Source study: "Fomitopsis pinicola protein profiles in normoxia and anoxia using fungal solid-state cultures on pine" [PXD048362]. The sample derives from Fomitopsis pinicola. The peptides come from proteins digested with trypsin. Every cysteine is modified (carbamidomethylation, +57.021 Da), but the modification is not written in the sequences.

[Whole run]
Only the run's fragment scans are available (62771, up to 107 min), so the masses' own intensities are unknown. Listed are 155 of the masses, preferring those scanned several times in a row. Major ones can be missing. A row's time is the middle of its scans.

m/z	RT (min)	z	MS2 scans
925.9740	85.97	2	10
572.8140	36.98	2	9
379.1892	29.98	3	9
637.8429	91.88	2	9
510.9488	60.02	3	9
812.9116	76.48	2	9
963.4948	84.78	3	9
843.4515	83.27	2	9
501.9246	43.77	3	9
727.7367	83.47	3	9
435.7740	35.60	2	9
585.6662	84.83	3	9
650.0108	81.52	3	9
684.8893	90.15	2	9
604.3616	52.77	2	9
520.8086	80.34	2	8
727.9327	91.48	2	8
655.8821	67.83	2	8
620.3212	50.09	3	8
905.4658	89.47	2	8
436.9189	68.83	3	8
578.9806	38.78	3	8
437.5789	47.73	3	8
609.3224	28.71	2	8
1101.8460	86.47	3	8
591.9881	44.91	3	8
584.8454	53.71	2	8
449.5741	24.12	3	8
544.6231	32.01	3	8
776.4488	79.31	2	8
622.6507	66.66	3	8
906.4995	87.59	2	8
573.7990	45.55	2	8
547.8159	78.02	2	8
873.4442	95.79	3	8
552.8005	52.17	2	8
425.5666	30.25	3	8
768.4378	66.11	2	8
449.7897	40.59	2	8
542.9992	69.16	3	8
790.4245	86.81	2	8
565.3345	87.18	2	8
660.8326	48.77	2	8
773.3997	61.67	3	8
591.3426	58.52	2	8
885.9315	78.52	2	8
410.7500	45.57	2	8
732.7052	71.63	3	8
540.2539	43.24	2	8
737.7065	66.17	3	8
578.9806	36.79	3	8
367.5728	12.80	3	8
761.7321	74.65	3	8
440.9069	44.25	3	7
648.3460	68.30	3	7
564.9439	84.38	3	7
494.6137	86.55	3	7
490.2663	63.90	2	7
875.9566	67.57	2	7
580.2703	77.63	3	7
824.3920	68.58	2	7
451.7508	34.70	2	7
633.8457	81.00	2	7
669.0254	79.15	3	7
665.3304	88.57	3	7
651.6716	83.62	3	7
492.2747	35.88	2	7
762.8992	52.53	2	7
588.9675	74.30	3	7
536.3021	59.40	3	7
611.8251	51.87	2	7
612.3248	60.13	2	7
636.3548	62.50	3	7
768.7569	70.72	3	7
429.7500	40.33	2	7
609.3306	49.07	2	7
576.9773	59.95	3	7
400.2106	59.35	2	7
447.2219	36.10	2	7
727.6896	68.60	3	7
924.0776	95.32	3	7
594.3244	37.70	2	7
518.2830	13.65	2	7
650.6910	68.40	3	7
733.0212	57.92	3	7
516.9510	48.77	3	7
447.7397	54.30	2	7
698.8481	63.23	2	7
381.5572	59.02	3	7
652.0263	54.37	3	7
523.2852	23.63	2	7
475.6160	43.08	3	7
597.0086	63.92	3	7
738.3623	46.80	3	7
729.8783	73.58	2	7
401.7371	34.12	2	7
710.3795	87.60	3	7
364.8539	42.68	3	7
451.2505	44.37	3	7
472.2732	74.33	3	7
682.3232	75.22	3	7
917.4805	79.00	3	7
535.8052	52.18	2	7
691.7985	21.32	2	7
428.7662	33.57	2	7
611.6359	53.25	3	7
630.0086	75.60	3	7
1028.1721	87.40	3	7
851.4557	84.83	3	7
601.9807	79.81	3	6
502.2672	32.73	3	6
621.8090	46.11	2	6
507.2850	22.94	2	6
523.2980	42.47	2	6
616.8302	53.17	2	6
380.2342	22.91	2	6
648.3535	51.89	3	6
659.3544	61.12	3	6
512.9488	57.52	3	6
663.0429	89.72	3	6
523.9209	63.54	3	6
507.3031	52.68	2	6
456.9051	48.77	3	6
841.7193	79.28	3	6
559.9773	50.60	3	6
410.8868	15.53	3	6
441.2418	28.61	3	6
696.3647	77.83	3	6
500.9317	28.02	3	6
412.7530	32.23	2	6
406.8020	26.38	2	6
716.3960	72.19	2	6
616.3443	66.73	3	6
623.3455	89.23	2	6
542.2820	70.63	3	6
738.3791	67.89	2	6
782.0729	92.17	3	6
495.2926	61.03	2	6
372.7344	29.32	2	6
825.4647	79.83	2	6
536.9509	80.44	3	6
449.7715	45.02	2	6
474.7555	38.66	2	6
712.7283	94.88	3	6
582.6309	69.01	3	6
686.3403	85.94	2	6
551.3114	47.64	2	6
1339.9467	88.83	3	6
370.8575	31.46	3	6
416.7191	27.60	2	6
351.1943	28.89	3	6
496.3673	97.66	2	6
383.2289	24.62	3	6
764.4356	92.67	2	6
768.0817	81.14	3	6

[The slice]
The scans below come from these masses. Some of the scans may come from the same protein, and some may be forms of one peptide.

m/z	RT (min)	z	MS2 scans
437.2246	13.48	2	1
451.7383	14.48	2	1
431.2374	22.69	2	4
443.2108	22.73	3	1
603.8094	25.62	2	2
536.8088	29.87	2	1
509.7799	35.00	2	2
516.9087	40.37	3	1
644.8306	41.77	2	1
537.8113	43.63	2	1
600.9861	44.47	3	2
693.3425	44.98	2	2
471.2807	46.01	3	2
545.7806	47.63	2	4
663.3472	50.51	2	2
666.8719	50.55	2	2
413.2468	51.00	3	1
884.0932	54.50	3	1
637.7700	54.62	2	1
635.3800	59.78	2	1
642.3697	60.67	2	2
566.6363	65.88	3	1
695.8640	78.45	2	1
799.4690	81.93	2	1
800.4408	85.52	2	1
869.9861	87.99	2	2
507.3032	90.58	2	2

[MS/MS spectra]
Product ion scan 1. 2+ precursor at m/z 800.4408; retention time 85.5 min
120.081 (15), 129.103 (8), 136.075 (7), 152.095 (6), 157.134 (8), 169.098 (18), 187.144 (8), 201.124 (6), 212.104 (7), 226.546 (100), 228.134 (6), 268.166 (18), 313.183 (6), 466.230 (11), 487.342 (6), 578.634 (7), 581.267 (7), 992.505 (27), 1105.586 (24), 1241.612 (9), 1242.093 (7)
Interpreted peaks: y4 = 466.230, y5 = 581.267, y10 = 992.505, y11 = 1105.586, b2 = 228.134, y1-H2O = 129.103, int. PAV = 268.166, imm F = 120.081
Candidate peptides:
- INPAVLGGVVVDFGDK | 90%

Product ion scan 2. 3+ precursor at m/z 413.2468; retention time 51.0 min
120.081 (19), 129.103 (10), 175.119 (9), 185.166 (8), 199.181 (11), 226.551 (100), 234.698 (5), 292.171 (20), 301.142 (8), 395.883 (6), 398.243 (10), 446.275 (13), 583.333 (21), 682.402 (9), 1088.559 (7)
Interpreted peaks: y1 = 175.119, y4 = 446.275, y5 = 583.333, y5²⁺ = 292.171, y6 = 682.402, y7²⁺ = 398.243
Candidate peptides:
- ESLLLVHSLAR | 99%

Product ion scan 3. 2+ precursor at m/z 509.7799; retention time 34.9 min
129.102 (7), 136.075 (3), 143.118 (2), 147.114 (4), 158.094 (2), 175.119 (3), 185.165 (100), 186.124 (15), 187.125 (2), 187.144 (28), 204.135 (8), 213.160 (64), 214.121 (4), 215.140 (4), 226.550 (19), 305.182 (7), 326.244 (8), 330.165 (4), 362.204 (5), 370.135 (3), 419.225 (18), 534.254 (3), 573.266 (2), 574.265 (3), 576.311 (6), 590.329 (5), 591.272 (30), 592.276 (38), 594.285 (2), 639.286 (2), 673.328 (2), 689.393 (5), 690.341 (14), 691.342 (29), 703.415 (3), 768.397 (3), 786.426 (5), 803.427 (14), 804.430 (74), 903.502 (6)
Interpreted peaks: y1 = 175.119, y5 = 576.311, y6 = 689.393, y7 = 804.430, b2 = 215.140, b3 = 330.165, y1-NH3 = 158.094, y7-H2O = 786.426, a2 = 187.144
Candidate peptides:
- TIDLSVQSR | 60%

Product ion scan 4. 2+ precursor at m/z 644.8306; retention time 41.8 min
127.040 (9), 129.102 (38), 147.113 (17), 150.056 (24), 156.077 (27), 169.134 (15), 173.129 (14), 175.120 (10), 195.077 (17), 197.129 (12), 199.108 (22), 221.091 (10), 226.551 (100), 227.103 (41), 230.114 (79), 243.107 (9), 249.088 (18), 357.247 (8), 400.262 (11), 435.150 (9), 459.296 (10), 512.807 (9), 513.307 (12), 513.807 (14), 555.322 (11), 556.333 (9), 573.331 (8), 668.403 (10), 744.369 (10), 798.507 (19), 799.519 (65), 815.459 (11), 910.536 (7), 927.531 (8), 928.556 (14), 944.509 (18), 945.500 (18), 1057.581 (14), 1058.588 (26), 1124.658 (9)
Interpreted peaks: no ion series assigned
Candidate peptides: none found

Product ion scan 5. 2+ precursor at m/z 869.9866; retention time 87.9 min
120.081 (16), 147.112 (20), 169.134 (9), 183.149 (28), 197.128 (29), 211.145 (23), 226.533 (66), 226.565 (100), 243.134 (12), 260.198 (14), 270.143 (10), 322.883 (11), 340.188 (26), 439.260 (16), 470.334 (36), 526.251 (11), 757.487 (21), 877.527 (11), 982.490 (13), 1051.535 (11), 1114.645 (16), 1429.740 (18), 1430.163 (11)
Interpreted peaks: y1 = 147.112, y2 = 260.198, y4 = 470.334, y7 = 757.487, y10 = 1114.645, y12 = 1429.740, b2 = 197.128, b4 = 439.260, b8 = 982.490, a2 = 169.134, int. PIE = 340.188
Candidate peptides:
- VPIEWEEVSVTPILK | 99%

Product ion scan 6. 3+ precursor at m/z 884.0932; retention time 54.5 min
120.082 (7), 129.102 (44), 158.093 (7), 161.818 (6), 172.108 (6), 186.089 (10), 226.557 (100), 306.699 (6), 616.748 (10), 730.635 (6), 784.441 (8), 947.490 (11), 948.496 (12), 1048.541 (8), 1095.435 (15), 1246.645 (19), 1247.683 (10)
Interpreted peaks: y6 = 784.441, y7 = 947.490, y8 = 1048.541, y10 = 1246.645, b2 = 186.089, a2 = 158.093, imm F = 120.082, y7 13C = 948.496
Candidate peptides:
- NAGPQQPHSSSAQNPTTYSYVFIR | 60%

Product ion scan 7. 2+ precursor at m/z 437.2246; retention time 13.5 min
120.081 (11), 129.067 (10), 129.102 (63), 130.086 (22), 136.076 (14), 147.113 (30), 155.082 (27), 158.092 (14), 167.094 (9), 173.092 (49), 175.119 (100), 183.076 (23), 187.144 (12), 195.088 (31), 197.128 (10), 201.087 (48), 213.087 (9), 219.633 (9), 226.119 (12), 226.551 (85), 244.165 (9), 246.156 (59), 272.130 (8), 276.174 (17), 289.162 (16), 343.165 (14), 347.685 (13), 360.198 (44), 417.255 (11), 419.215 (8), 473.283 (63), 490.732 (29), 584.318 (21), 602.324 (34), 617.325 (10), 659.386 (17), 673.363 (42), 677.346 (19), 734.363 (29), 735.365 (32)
Interpreted peaks: y1 = 175.119, y2 = 289.162, y3 = 360.198, y4 = 473.283, y5 = 602.324, y6 = 673.363, b2 = 201.087, y1-NH3 = 158.092, y5-H2O = 584.318, b2-H2O = 183.076, a2 = 173.092
Candidate peptides:
- EAAELANR | 98%

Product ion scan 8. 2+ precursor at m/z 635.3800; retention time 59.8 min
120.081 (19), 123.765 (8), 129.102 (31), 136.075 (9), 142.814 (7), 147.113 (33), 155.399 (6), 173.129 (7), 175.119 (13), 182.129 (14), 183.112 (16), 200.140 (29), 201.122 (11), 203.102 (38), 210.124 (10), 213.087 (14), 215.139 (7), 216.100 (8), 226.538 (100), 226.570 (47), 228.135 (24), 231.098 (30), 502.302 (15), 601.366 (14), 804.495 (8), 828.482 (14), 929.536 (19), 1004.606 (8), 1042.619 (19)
Interpreted peaks: y1 = 147.113, y5 = 502.302, y6 = 601.366, y8 = 828.482, y9 = 929.536, y10 = 1042.619, b2 = 228.135, y1-H2O = 129.102, b2-H2O = 210.124, a2 = 200.140
Candidate peptides:
- QVITNLVGNAIK | 99%

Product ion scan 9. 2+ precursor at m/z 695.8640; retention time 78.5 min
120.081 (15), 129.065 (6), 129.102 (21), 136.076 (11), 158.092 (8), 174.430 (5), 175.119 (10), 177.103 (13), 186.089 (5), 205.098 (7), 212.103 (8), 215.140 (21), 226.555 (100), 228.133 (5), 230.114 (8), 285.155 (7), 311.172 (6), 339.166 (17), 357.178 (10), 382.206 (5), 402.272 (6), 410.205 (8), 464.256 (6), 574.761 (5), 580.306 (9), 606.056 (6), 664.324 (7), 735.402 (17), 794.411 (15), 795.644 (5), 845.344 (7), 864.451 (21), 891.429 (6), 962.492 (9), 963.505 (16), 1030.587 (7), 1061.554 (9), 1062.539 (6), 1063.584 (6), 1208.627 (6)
Interpreted peaks: y4 = 402.272, y7 = 735.402, y8 = 864.451, y9 = 963.505, b3 = 357.178, y1-H2O = 129.102, b3-H2O = 339.166, b4-H2O = 410.205, a2 = 215.140, int. NAV = 285.155, imm F = 120.081
Candidate peptides:
- ELNAVEGFEAALK | 90%
Probably mixed in: GATVVANIWAMTR/2 at m/z 695.37, with b2 = 129.065, y1 = 175.119, b3 = 230.114, y5 = 664.324, y8 = 962.492, y9 = 1061.554

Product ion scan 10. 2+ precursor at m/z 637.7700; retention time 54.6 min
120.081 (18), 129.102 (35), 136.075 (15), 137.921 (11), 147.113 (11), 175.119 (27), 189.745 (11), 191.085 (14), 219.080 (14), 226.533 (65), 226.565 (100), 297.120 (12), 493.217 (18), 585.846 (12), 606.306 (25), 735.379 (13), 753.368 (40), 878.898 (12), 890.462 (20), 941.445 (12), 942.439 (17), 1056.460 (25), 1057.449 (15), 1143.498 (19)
Interpreted peaks: y1 = 175.119, y4 = 493.217, y5 = 606.306, y6 = 753.368, y8 = 941.445, y9 = 1056.460, y10 = 1143.498, b2 = 219.080, a2 = 191.085, imm F = 120.081
Candidate peptides:
- MSDGMFLSACR | 99%

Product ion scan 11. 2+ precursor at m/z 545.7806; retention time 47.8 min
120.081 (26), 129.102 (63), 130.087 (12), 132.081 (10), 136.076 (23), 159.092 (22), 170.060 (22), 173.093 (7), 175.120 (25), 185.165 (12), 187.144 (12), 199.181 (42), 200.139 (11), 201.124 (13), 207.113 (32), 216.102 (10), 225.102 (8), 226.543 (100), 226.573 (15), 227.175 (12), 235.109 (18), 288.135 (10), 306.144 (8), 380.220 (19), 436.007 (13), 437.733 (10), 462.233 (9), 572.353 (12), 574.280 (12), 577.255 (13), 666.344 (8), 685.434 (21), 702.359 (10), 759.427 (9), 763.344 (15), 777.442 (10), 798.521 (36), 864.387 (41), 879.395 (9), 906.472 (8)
Interpreted peaks: y1 = 175.120, y4 = 462.233, y5 = 577.255, y6 = 763.344, y7 = 864.387, b2 = 227.175, a2 = 199.181, imm W = 159.092
Candidate peptides:
- LITWDASER | 99%

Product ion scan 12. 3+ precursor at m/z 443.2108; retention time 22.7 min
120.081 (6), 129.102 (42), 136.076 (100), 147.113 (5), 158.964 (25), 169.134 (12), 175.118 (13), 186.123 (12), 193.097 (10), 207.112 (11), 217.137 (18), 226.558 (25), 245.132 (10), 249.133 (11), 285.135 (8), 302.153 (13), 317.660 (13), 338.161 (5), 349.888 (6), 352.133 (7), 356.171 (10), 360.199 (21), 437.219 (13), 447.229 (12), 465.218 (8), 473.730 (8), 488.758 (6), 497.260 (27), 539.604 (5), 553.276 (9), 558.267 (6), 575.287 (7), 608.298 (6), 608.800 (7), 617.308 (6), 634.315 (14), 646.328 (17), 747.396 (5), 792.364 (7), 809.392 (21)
Interpreted peaks: y1 = 175.118, y3 = 360.199, y4 = 447.229, y5 = 575.287, y6 = 646.328, y7 = 809.392, y8²⁺ = 473.730, y5-NH3 = 558.267, y7-NH3 = 792.364, y8-NH3²⁺ = 465.218, a2 = 207.112, int. FH = 285.135, int. AFH = 356.171, imm F = 120.081, imm Y = 136.076
Candidate peptides:
- YAFHYAQSQGR | 99%

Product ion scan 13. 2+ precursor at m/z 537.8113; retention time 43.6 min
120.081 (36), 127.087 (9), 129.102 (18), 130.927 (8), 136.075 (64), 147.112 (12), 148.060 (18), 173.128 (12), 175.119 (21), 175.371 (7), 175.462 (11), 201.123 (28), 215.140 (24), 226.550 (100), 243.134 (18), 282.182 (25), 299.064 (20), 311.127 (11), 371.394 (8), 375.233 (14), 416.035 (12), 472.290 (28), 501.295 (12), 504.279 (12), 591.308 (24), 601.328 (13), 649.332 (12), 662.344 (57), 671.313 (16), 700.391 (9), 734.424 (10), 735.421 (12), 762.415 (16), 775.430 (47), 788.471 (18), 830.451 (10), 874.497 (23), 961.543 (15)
Interpreted peaks: y1 = 175.119, y3 = 375.233, y4 = 504.279, y5 = 591.308, y6 = 662.344, y7 = 775.430, y8 = 874.497, y9 = 961.543, b2 = 201.123, b7 = 700.391, b3-H2O = 282.182, a2 = 173.128
Candidate peptides:
- LSVLASEVTR | 99%

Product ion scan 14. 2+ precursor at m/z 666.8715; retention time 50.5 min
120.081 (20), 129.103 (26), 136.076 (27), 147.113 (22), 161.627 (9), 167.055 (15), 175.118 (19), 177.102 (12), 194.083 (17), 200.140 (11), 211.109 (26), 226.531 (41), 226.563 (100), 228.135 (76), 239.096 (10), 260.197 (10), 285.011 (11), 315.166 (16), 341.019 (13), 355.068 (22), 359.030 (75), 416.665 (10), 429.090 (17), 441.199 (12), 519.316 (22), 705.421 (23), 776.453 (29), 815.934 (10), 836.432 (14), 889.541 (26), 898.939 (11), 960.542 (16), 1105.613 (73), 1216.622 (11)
Interpreted peaks: y1 = 147.113, y2 = 260.197, y5 = 519.316, y7 = 705.421, y8 = 776.453, y9 = 889.541, y11 = 1105.613, b2 = 228.135, b3 = 315.166, y1-H2O = 129.103, b2-NH3 = 211.109, a2 = 200.140
Candidate peptides:
- VQSELASVSTALK | 99%

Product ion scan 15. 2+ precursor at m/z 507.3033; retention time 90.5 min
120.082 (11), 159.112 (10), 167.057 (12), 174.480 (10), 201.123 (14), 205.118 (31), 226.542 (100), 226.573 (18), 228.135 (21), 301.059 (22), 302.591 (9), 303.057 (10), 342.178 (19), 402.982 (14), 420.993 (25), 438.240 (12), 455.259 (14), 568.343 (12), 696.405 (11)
Interpreted peaks: y2 = 205.118, b2 = 228.135, b3 = 342.178, b4 = 455.259, b5 = 568.343, b6 = 696.405, b4-NH3 = 438.240
Candidate peptides:
- LNNLLQLSV | 99%

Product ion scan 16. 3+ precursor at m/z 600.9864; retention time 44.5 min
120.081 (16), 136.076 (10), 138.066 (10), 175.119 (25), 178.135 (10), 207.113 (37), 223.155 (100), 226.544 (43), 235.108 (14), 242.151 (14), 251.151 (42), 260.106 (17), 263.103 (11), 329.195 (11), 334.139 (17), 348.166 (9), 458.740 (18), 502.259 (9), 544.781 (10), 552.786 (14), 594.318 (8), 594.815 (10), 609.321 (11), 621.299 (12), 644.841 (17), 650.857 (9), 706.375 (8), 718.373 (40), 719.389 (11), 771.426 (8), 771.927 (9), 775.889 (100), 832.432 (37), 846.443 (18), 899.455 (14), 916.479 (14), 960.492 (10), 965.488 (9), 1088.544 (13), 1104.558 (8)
Interpreted peaks: y1 = 175.119, y5 = 621.299, y7 = 846.443, y8 = 960.492, y9 = 1088.544, y9²⁺ = 544.781, y10²⁺ = 594.318, y11²⁺ = 650.857, y13²⁺ = 771.426, b2 = 260.106, y12-NH3²⁺ = 706.375, imm Y = 136.076, y10²⁺ 13C = 594.815, y13²⁺ 13C = 771.927
Candidate peptides:
- VCLQIVQNPKPYADR | 99%

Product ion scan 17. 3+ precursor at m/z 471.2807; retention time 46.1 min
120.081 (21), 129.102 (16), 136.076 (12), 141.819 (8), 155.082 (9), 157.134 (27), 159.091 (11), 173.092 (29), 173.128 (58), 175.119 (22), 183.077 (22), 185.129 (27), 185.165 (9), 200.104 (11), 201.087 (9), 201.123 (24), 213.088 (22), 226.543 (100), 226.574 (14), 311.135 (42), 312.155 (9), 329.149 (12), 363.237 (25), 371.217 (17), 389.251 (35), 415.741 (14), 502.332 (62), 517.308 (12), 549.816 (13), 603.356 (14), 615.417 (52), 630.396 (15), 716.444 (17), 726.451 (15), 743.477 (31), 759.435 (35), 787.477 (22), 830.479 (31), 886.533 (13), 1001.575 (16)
Interpreted peaks: y5 = 603.356, y6 = 716.444, y7 = 787.477, y9 = 1001.575, y10²⁺ = 549.816, b2 = 201.123, y1-H2O = 129.102, a2 = 173.128
Candidate peptides:
- TVIPDVAINSVRK | 99%

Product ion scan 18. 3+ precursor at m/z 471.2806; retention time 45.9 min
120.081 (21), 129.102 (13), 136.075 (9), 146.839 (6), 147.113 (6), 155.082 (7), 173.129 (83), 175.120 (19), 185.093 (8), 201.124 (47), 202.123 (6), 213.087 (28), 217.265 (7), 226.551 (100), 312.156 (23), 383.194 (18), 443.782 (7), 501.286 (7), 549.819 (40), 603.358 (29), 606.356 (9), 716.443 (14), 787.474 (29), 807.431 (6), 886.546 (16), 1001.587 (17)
The same precursor as scan 17 and at about the same time. The peaks in common include scan 17's b2, y5, y6, y7, y9 and y10²⁺.
Interpreted peaks: y1 = 147.113, y5 = 603.358, y6 = 716.443, y7 = 787.474, y8 = 886.546, y8²⁺ = 443.782, y9 = 1001.587, y9²⁺ = 501.286, y10²⁺ = 549.819, y11²⁺ = 606.356, b2 = 201.124, y1-H2O = 129.102, a2 = 173.129, int. PD-CO = 185.093, int. PD = 213.087, int. PDV = 312.156, int. PDVA = 383.194
Candidate peptides:
- TVIPDVAINSVRK | 99%

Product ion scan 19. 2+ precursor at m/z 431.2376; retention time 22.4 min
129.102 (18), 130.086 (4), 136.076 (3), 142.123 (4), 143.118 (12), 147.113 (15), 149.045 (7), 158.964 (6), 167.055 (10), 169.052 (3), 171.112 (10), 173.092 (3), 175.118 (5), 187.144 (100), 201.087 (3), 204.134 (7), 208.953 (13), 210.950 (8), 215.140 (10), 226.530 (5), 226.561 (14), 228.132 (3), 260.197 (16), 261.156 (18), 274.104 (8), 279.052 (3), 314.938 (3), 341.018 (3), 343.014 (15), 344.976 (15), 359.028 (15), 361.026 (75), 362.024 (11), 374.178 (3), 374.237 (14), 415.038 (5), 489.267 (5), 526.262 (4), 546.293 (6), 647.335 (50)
Interpreted peaks: y1 = 147.113, y2 = 204.134, y3 = 261.156, y4 = 374.237, y5 = 489.267, y6 = 546.293, y7 = 647.335, b2 = 215.140, y1-H2O = 129.102, y1-NH3 = 130.086, a2 = 187.144, int. LG-CO = 143.118, int. LG = 171.112, int. LGG = 228.132, int. TGD = 274.104
Candidate peptides:
- TITGDLGGK | 99%

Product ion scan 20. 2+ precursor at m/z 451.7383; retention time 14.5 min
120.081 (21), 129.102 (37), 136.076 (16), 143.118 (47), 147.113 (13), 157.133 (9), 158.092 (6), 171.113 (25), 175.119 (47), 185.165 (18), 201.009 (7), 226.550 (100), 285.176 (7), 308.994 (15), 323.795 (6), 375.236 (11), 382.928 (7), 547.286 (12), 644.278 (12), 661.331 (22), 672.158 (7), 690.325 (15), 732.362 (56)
Interpreted peaks: y1 = 175.119, y3 = 375.236, y5 = 547.286, y6 = 661.331, y7 = 732.362, b2 = 171.113, y1-NH3 = 158.092, a2 = 143.118
Candidate peptides:
- AVANGDLSR | 99%

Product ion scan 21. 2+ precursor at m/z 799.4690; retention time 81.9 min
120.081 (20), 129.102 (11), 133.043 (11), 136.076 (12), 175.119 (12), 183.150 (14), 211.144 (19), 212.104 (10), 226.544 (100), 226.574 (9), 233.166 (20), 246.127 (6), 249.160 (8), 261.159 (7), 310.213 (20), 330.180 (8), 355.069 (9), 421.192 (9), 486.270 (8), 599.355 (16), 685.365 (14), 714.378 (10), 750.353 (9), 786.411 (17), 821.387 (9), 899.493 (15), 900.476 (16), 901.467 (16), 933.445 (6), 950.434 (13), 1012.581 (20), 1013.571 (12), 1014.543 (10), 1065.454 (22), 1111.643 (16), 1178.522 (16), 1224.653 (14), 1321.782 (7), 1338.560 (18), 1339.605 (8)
Interpreted peaks: y1 = 175.119, y6 = 685.365, y7 = 786.411, y8 = 899.493, y9 = 1012.581, y10 = 1111.643, y12 = 1321.782, a2 = 249.160, int. PIV = 310.213, imm Y = 136.076
Candidate peptides:
- YIPIVLLTPQSTPR | 99%
Probably mixed in: IFCLDEADEMLSR/2 at m/z 799.86, with b2 = 261.159, b3 = 421.192, y7 = 821.387, y9 = 1065.454, y11 = 1338.560

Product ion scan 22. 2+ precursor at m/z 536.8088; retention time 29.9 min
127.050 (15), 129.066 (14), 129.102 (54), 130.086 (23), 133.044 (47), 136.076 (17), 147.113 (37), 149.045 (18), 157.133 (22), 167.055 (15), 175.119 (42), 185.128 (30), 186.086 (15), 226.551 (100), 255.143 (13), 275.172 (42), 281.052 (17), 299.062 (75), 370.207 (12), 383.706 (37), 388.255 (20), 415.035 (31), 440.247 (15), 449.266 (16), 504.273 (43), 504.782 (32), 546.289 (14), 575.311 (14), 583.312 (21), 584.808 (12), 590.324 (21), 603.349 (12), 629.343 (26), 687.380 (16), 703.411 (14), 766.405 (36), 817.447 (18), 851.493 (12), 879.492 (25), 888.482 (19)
Interpreted peaks: y1 = 175.119, y5 = 590.324, y6 = 703.411, y7 = 817.447, y8 = 888.482, b2 = 185.128, b4 = 370.207, a2 = 157.133
Candidate peptides:
- LAANLTSQVR | 99%

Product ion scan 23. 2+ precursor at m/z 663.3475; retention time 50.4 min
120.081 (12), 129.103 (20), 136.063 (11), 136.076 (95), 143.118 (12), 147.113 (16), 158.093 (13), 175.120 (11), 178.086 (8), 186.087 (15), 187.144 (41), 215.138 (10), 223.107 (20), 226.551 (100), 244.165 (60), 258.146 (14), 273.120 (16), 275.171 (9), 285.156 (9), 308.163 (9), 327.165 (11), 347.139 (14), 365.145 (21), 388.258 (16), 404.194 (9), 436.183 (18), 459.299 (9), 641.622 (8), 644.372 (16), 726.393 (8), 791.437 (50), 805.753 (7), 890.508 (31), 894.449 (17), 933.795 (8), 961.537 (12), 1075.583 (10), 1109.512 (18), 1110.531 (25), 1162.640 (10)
Interpreted peaks: y1 = 147.113, y2 = 275.171, y3 = 388.258, y4 = 459.299, y6 = 644.372, y7 = 791.437, y8 = 890.508, y9 = 961.537, y10 = 1075.583, y11 = 1162.640, b3 = 365.145, b4 = 436.183, y1-H2O = 129.103, y2-NH3 = 258.146, b3-H2O = 347.139, a2 = 223.107, int. NA-CO = 158.093, int. NA = 186.087, int. SNA = 273.120, int. NAV = 285.156, int. FNAA = 404.194, imm F = 120.081, imm Y = 136.076
Candidate peptides:
- YSNAVFNAALQK | 99%

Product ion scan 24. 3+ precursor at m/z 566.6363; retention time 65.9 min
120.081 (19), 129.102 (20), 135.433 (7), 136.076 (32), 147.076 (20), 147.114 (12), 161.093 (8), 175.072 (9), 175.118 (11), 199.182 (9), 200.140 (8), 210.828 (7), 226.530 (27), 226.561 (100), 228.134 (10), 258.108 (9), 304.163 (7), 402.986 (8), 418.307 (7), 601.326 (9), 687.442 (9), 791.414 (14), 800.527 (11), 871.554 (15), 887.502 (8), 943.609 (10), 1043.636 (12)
Interpreted peaks: y1 = 147.114, y6 = 687.442, y7 = 800.527, y8 = 871.554, y10 = 1043.636, b2 = 175.072, y1-H2O = 129.102, y2-H2O = 200.140, b3-H2O = 258.108, a2 = 147.076, imm Y = 136.076
Candidate peptides:
- SSTSEYTAAIIDKLAK | 90%

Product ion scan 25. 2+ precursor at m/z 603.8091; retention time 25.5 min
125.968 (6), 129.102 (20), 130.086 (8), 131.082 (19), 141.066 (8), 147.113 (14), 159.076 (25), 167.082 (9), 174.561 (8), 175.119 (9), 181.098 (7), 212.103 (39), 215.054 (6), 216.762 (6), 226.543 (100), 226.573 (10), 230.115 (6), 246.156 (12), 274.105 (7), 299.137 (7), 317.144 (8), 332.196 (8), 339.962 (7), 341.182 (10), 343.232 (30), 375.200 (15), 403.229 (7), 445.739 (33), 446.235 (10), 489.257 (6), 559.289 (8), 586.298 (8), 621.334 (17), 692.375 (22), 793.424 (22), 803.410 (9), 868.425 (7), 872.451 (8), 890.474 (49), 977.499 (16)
Interpreted peaks: y1 = 147.113, y3 = 332.196, y4 = 403.229, y6 = 621.334, y7 = 692.375, y8 = 793.424, y9 = 890.474, y9²⁺ = 445.739, y10 = 977.499, y10²⁺ = 489.257, b2 = 159.076, b3 = 230.115, b4 = 317.144, y1-H2O = 129.102, y1-NH3 = 130.086, y9-H2O = 872.451, y12-H2O²⁺ = 559.289, b2-H2O = 141.066, b3-H2O = 212.103, b4-H2O = 299.137, a2 = 131.082, int. PTAA = 341.182
Candidate peptides:
- ASASPTAAFAGQK | 99%

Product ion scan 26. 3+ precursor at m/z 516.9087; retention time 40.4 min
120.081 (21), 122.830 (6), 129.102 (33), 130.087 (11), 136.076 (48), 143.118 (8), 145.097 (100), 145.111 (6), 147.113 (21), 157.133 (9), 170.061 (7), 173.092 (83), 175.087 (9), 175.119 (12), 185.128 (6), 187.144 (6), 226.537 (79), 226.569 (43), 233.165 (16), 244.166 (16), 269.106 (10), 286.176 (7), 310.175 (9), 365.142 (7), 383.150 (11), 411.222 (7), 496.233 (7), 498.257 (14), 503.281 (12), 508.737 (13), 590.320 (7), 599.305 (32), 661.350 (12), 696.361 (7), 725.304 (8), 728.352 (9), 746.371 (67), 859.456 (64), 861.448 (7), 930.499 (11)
Interpreted peaks: y1 = 147.113, y4 = 503.281, y5 = 590.320, y6 = 661.350, b2 = 269.106, b3 = 383.150, b4 = 496.233, b6 = 725.304, y1-H2O = 129.102, y1-NH3 = 130.087, b3-H2O = 365.142, imm Y = 136.076
Candidate peptides:
- HMNLNDYASNIEK | 99%
Probably mixed in: TALFTSTYK/2 at m/z 516.27, with b2 = 173.092, b3 = 286.176, y2 = 310.175, y3 = 411.222, y4 = 498.257, y5 = 599.305, y6 = 746.371, y7 = 859.456, y8 = 930.499

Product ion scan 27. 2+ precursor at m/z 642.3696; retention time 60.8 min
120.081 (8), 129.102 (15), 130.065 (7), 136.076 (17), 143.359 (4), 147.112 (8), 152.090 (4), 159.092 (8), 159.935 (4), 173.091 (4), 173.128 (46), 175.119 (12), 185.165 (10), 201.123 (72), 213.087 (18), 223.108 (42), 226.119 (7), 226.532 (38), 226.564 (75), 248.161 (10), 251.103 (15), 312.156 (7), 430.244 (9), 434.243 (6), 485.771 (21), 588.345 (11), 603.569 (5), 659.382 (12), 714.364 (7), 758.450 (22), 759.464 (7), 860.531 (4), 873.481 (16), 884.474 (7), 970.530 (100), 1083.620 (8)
Against scan 18, the neutral mass is about 128.10 Da lighter. Shared peaks include scan 18's b2. Shifted by that mass, divided by the ion's charge: that scan's y6 to 588.345 (y5 here), y7 to 659.382 (y6 here), y8 to 758.450 (y7 here), y9 to 873.481 (y8 here), y10²⁺ to 485.771 (y9²⁺ here).
Interpreted peaks: y1 = 175.119, y5 = 588.345, y6 = 659.382, y7 = 758.450, y8 = 873.481, y9 = 970.530, y9²⁺ = 485.771, y10 = 1083.620, b2 = 201.123, a2 = 173.128, int. PD = 213.087, int. PDV = 312.156
Candidate peptides:
- TVIPDVAINSVR | 99%

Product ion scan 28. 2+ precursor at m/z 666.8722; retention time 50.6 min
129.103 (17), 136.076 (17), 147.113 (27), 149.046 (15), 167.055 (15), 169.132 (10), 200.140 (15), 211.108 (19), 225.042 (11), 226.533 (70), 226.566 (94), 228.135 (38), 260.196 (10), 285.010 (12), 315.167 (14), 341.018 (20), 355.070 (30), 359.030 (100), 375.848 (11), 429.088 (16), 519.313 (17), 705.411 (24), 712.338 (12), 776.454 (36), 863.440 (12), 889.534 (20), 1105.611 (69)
The same precursor as scan 14 and at about the same time. The peaks in common include that scan's b3, y1, y2, y5, y7, y8, y9 and y11.
Interpreted peaks: y1 = 147.113, y2 = 260.196, y5 = 519.313, y7 = 705.411, y8 = 776.454, y9 = 889.534, y11 = 1105.611, b2 = 228.135, b3 = 315.167, y1-H2O = 129.103, b2-NH3 = 211.108, a2 = 200.140
Candidate peptides:
- VQSELASVSTALK | 99%

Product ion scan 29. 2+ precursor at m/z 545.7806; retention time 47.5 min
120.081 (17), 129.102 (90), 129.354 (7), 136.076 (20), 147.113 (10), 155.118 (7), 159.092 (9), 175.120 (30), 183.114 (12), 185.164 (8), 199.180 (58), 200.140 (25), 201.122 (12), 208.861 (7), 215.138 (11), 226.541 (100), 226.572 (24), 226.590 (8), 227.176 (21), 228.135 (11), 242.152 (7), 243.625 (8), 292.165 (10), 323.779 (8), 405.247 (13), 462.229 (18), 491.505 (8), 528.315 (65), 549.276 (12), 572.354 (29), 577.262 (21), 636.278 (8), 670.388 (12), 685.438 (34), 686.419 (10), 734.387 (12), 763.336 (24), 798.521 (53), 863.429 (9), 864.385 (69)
Same precursor as scan 11 and at about the same time. The peaks in common include that scan's b2, y1, y4, y5, y6 and y7.
Interpreted peaks: y1 = 175.120, y4 = 462.229, y5 = 577.262, y6 = 763.336, y7 = 864.385, b2 = 227.176, a2 = 199.180, imm W = 159.092
Candidate peptides:
- LITWDASER | 99%
Probably mixed in: YKLLGGLAVR/2 at m/z 545.34, with b2 = 292.165, b3 = 405.247, y6 = 572.354, y7 = 685.438, y8 = 798.521

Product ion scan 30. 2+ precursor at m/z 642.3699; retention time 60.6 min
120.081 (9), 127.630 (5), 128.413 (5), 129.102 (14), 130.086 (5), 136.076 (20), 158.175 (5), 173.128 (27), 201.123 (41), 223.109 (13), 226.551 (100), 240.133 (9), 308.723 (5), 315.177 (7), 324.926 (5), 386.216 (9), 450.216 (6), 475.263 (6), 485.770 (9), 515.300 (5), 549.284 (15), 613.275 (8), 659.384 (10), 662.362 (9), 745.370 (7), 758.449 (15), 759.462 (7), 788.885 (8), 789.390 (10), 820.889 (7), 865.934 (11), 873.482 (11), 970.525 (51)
Same precursor as scan 27 and at about the same time. The peaks in common include scan 27's b2, y6, y7, y8, y9 and y9²⁺.
Interpreted peaks: y4 = 475.263, y6 = 659.384, y7 = 758.449, y8 = 873.482, y9 = 970.525, y9²⁺ = 485.770, b2 = 201.123, a2 = 173.128
Candidate peptides:
- TVIPDVAINSVR | 99%

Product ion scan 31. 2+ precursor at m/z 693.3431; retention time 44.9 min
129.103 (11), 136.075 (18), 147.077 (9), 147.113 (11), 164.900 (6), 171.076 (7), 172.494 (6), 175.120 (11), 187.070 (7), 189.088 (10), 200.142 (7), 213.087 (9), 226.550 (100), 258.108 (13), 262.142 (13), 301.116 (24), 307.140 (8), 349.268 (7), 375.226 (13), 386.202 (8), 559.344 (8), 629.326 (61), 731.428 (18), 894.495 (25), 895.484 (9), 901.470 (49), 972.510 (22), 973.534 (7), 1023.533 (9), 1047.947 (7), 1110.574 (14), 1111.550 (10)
Relative to scan 24, this peptide measures about 312.22 Da lighter. The peaks in common include that scan's y1. Shifted by that mass: that scan's y6 to 375.226 (y3 here), y8 to 559.344 (y5 here), y10 to 731.428 (y7 here).
Interpreted peaks: y1 = 147.113, y2 = 262.142, y3 = 375.226, y5 = 559.344, y7 = 731.428, y8 = 894.495, y9 = 1023.533, y10 = 1110.574, y1-H2O = 129.103, b3-H2O = 258.108, a2 = 147.077, imm Y = 136.075
Candidate peptides:
- SSTSEYTAAIIDK | 98%

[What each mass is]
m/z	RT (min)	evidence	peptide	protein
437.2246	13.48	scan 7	EAAELANR	histidine kinase (S8F535)
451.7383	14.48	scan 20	AVANGDLSR	histidine kinase (S8F535)
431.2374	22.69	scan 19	TITGDLGGK	Isocitrate dehydrogenase [NAD] subunit 2, mitochondrial (S8EFI1)
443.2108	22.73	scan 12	YAFHYAQSQGR	Isocitrate dehydrogenase [NAD] subunit 2, mitochondrial (S8EFI1)
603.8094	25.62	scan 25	ASASPTAAFAGQK	Isocitrate dehydrogenase [NAD] subunit 2, mitochondrial (S8EFI1)
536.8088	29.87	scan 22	LAANLTSQVR	histidine kinase (S8F535)
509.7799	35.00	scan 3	TIDLSVQSR (uncertain)	ATP synthase subunit 5, mitochondrial (S8E511), if the peptide is right
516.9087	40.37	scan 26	HMNLNDYASNIEK	Isocitrate dehydrogenase [NAD] subunit 2, mitochondrial (S8EFI1)
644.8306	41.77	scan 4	unknown	-
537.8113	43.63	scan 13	LSVLASEVTR	histidine kinase (S8F535)
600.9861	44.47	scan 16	VCLQIVQNPKPYADR	Isocitrate dehydrogenase [NAD] subunit 2, mitochondrial (S8EFI1)
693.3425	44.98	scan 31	SSTSEYTAAIIDK	Isocitrate dehydrogenase [NAD] subunit 2, mitochondrial (S8EFI1)
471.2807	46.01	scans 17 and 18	TVIPDVAINSVRK	Isocitrate dehydrogenase [NAD] subunit 2, mitochondrial (S8EFI1)
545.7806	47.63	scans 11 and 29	LITWDASER	Isocitrate dehydrogenase [NAD] subunit 2, mitochondrial (S8EFI1)
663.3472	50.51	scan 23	YSNAVFNAALQK	ATP synthase subunit 5, mitochondrial (S8E511)
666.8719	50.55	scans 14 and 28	VQSELASVSTALK	ATP synthase subunit 5, mitochondrial (S8E511)
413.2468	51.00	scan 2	ESLLLVHSLAR	histidine kinase (S8F535)
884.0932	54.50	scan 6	NAGPQQPHSSSAQNPTTYSYVFIR (uncertain)	Maintenance of telomere capping protein 1 (S8E2U0), if the peptide is right
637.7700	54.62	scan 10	MSDGMFLSACR	Isocitrate dehydrogenase [NAD] subunit 2, mitochondrial (S8EFI1)
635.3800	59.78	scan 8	QVITNLVGNAIK	histidine kinase (S8F535)
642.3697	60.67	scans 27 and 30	TVIPDVAINSVR	Isocitrate dehydrogenase [NAD] subunit 2, mitochondrial (S8EFI1)
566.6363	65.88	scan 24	SSTSEYTAAIIDKLAK	Isocitrate dehydrogenase [NAD] subunit 2, mitochondrial (S8EFI1)
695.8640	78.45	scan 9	ELNAVEGFEAALK	Maintenance of telomere capping protein 1 (S8E2U0)
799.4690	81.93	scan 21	YIPIVLLTPQSTPR	histidine kinase (S8F535)
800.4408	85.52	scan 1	INPAVLGGVVVDFGDK	ATP synthase subunit 5, mitochondrial (S8E511)
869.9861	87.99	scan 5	VPIEWEEVSVTPILK	Isocitrate dehydrogenase [NAD] subunit 2, mitochondrial (S8EFI1)
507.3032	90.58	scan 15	LNNLLQLSV	ATP synthase subunit 5, mitochondrial (S8E511)

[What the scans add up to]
- Scans 1, 14, 15, 23 and 28: 4 peptides of ATP synthase subunit 5, mitochondrial (FOMPIDRAFT_71519, S8E511, Fomitopsis schrenkii). These scans cover residues 27-38, 46-58, 174-189 and 202-210 of its 210 residues. Scan 3 may belong here too.
- Scans 2, 7, 8, 13, 20, 21 and 22: 7 peptides of histidine kinase (FOMPIDRAFT_50286, S8F535, Fomitopsis schrenkii). These scans cover residues 99-108, 300-308, 332-341, 613-620, 658-668, 740-751 and 937-950 of its 1161 residues.
- Scans 5, 10, 11, 12, 16, 17, 18, 19, 24, 25, 26, 27, 29, 30 and 31: 12 peptides of Isocitrate dehydrogenase [NAD] subunit 2, mitochondrial (FOMPIDRAFT_1022325, S8EFI1, Fomitopsis schrenkii). These scans cover residues 25-37, 70-84, 88-100, 180-188, 192-202, 216-226, 245-259, 328-340 and 351-375 of its 376 residues.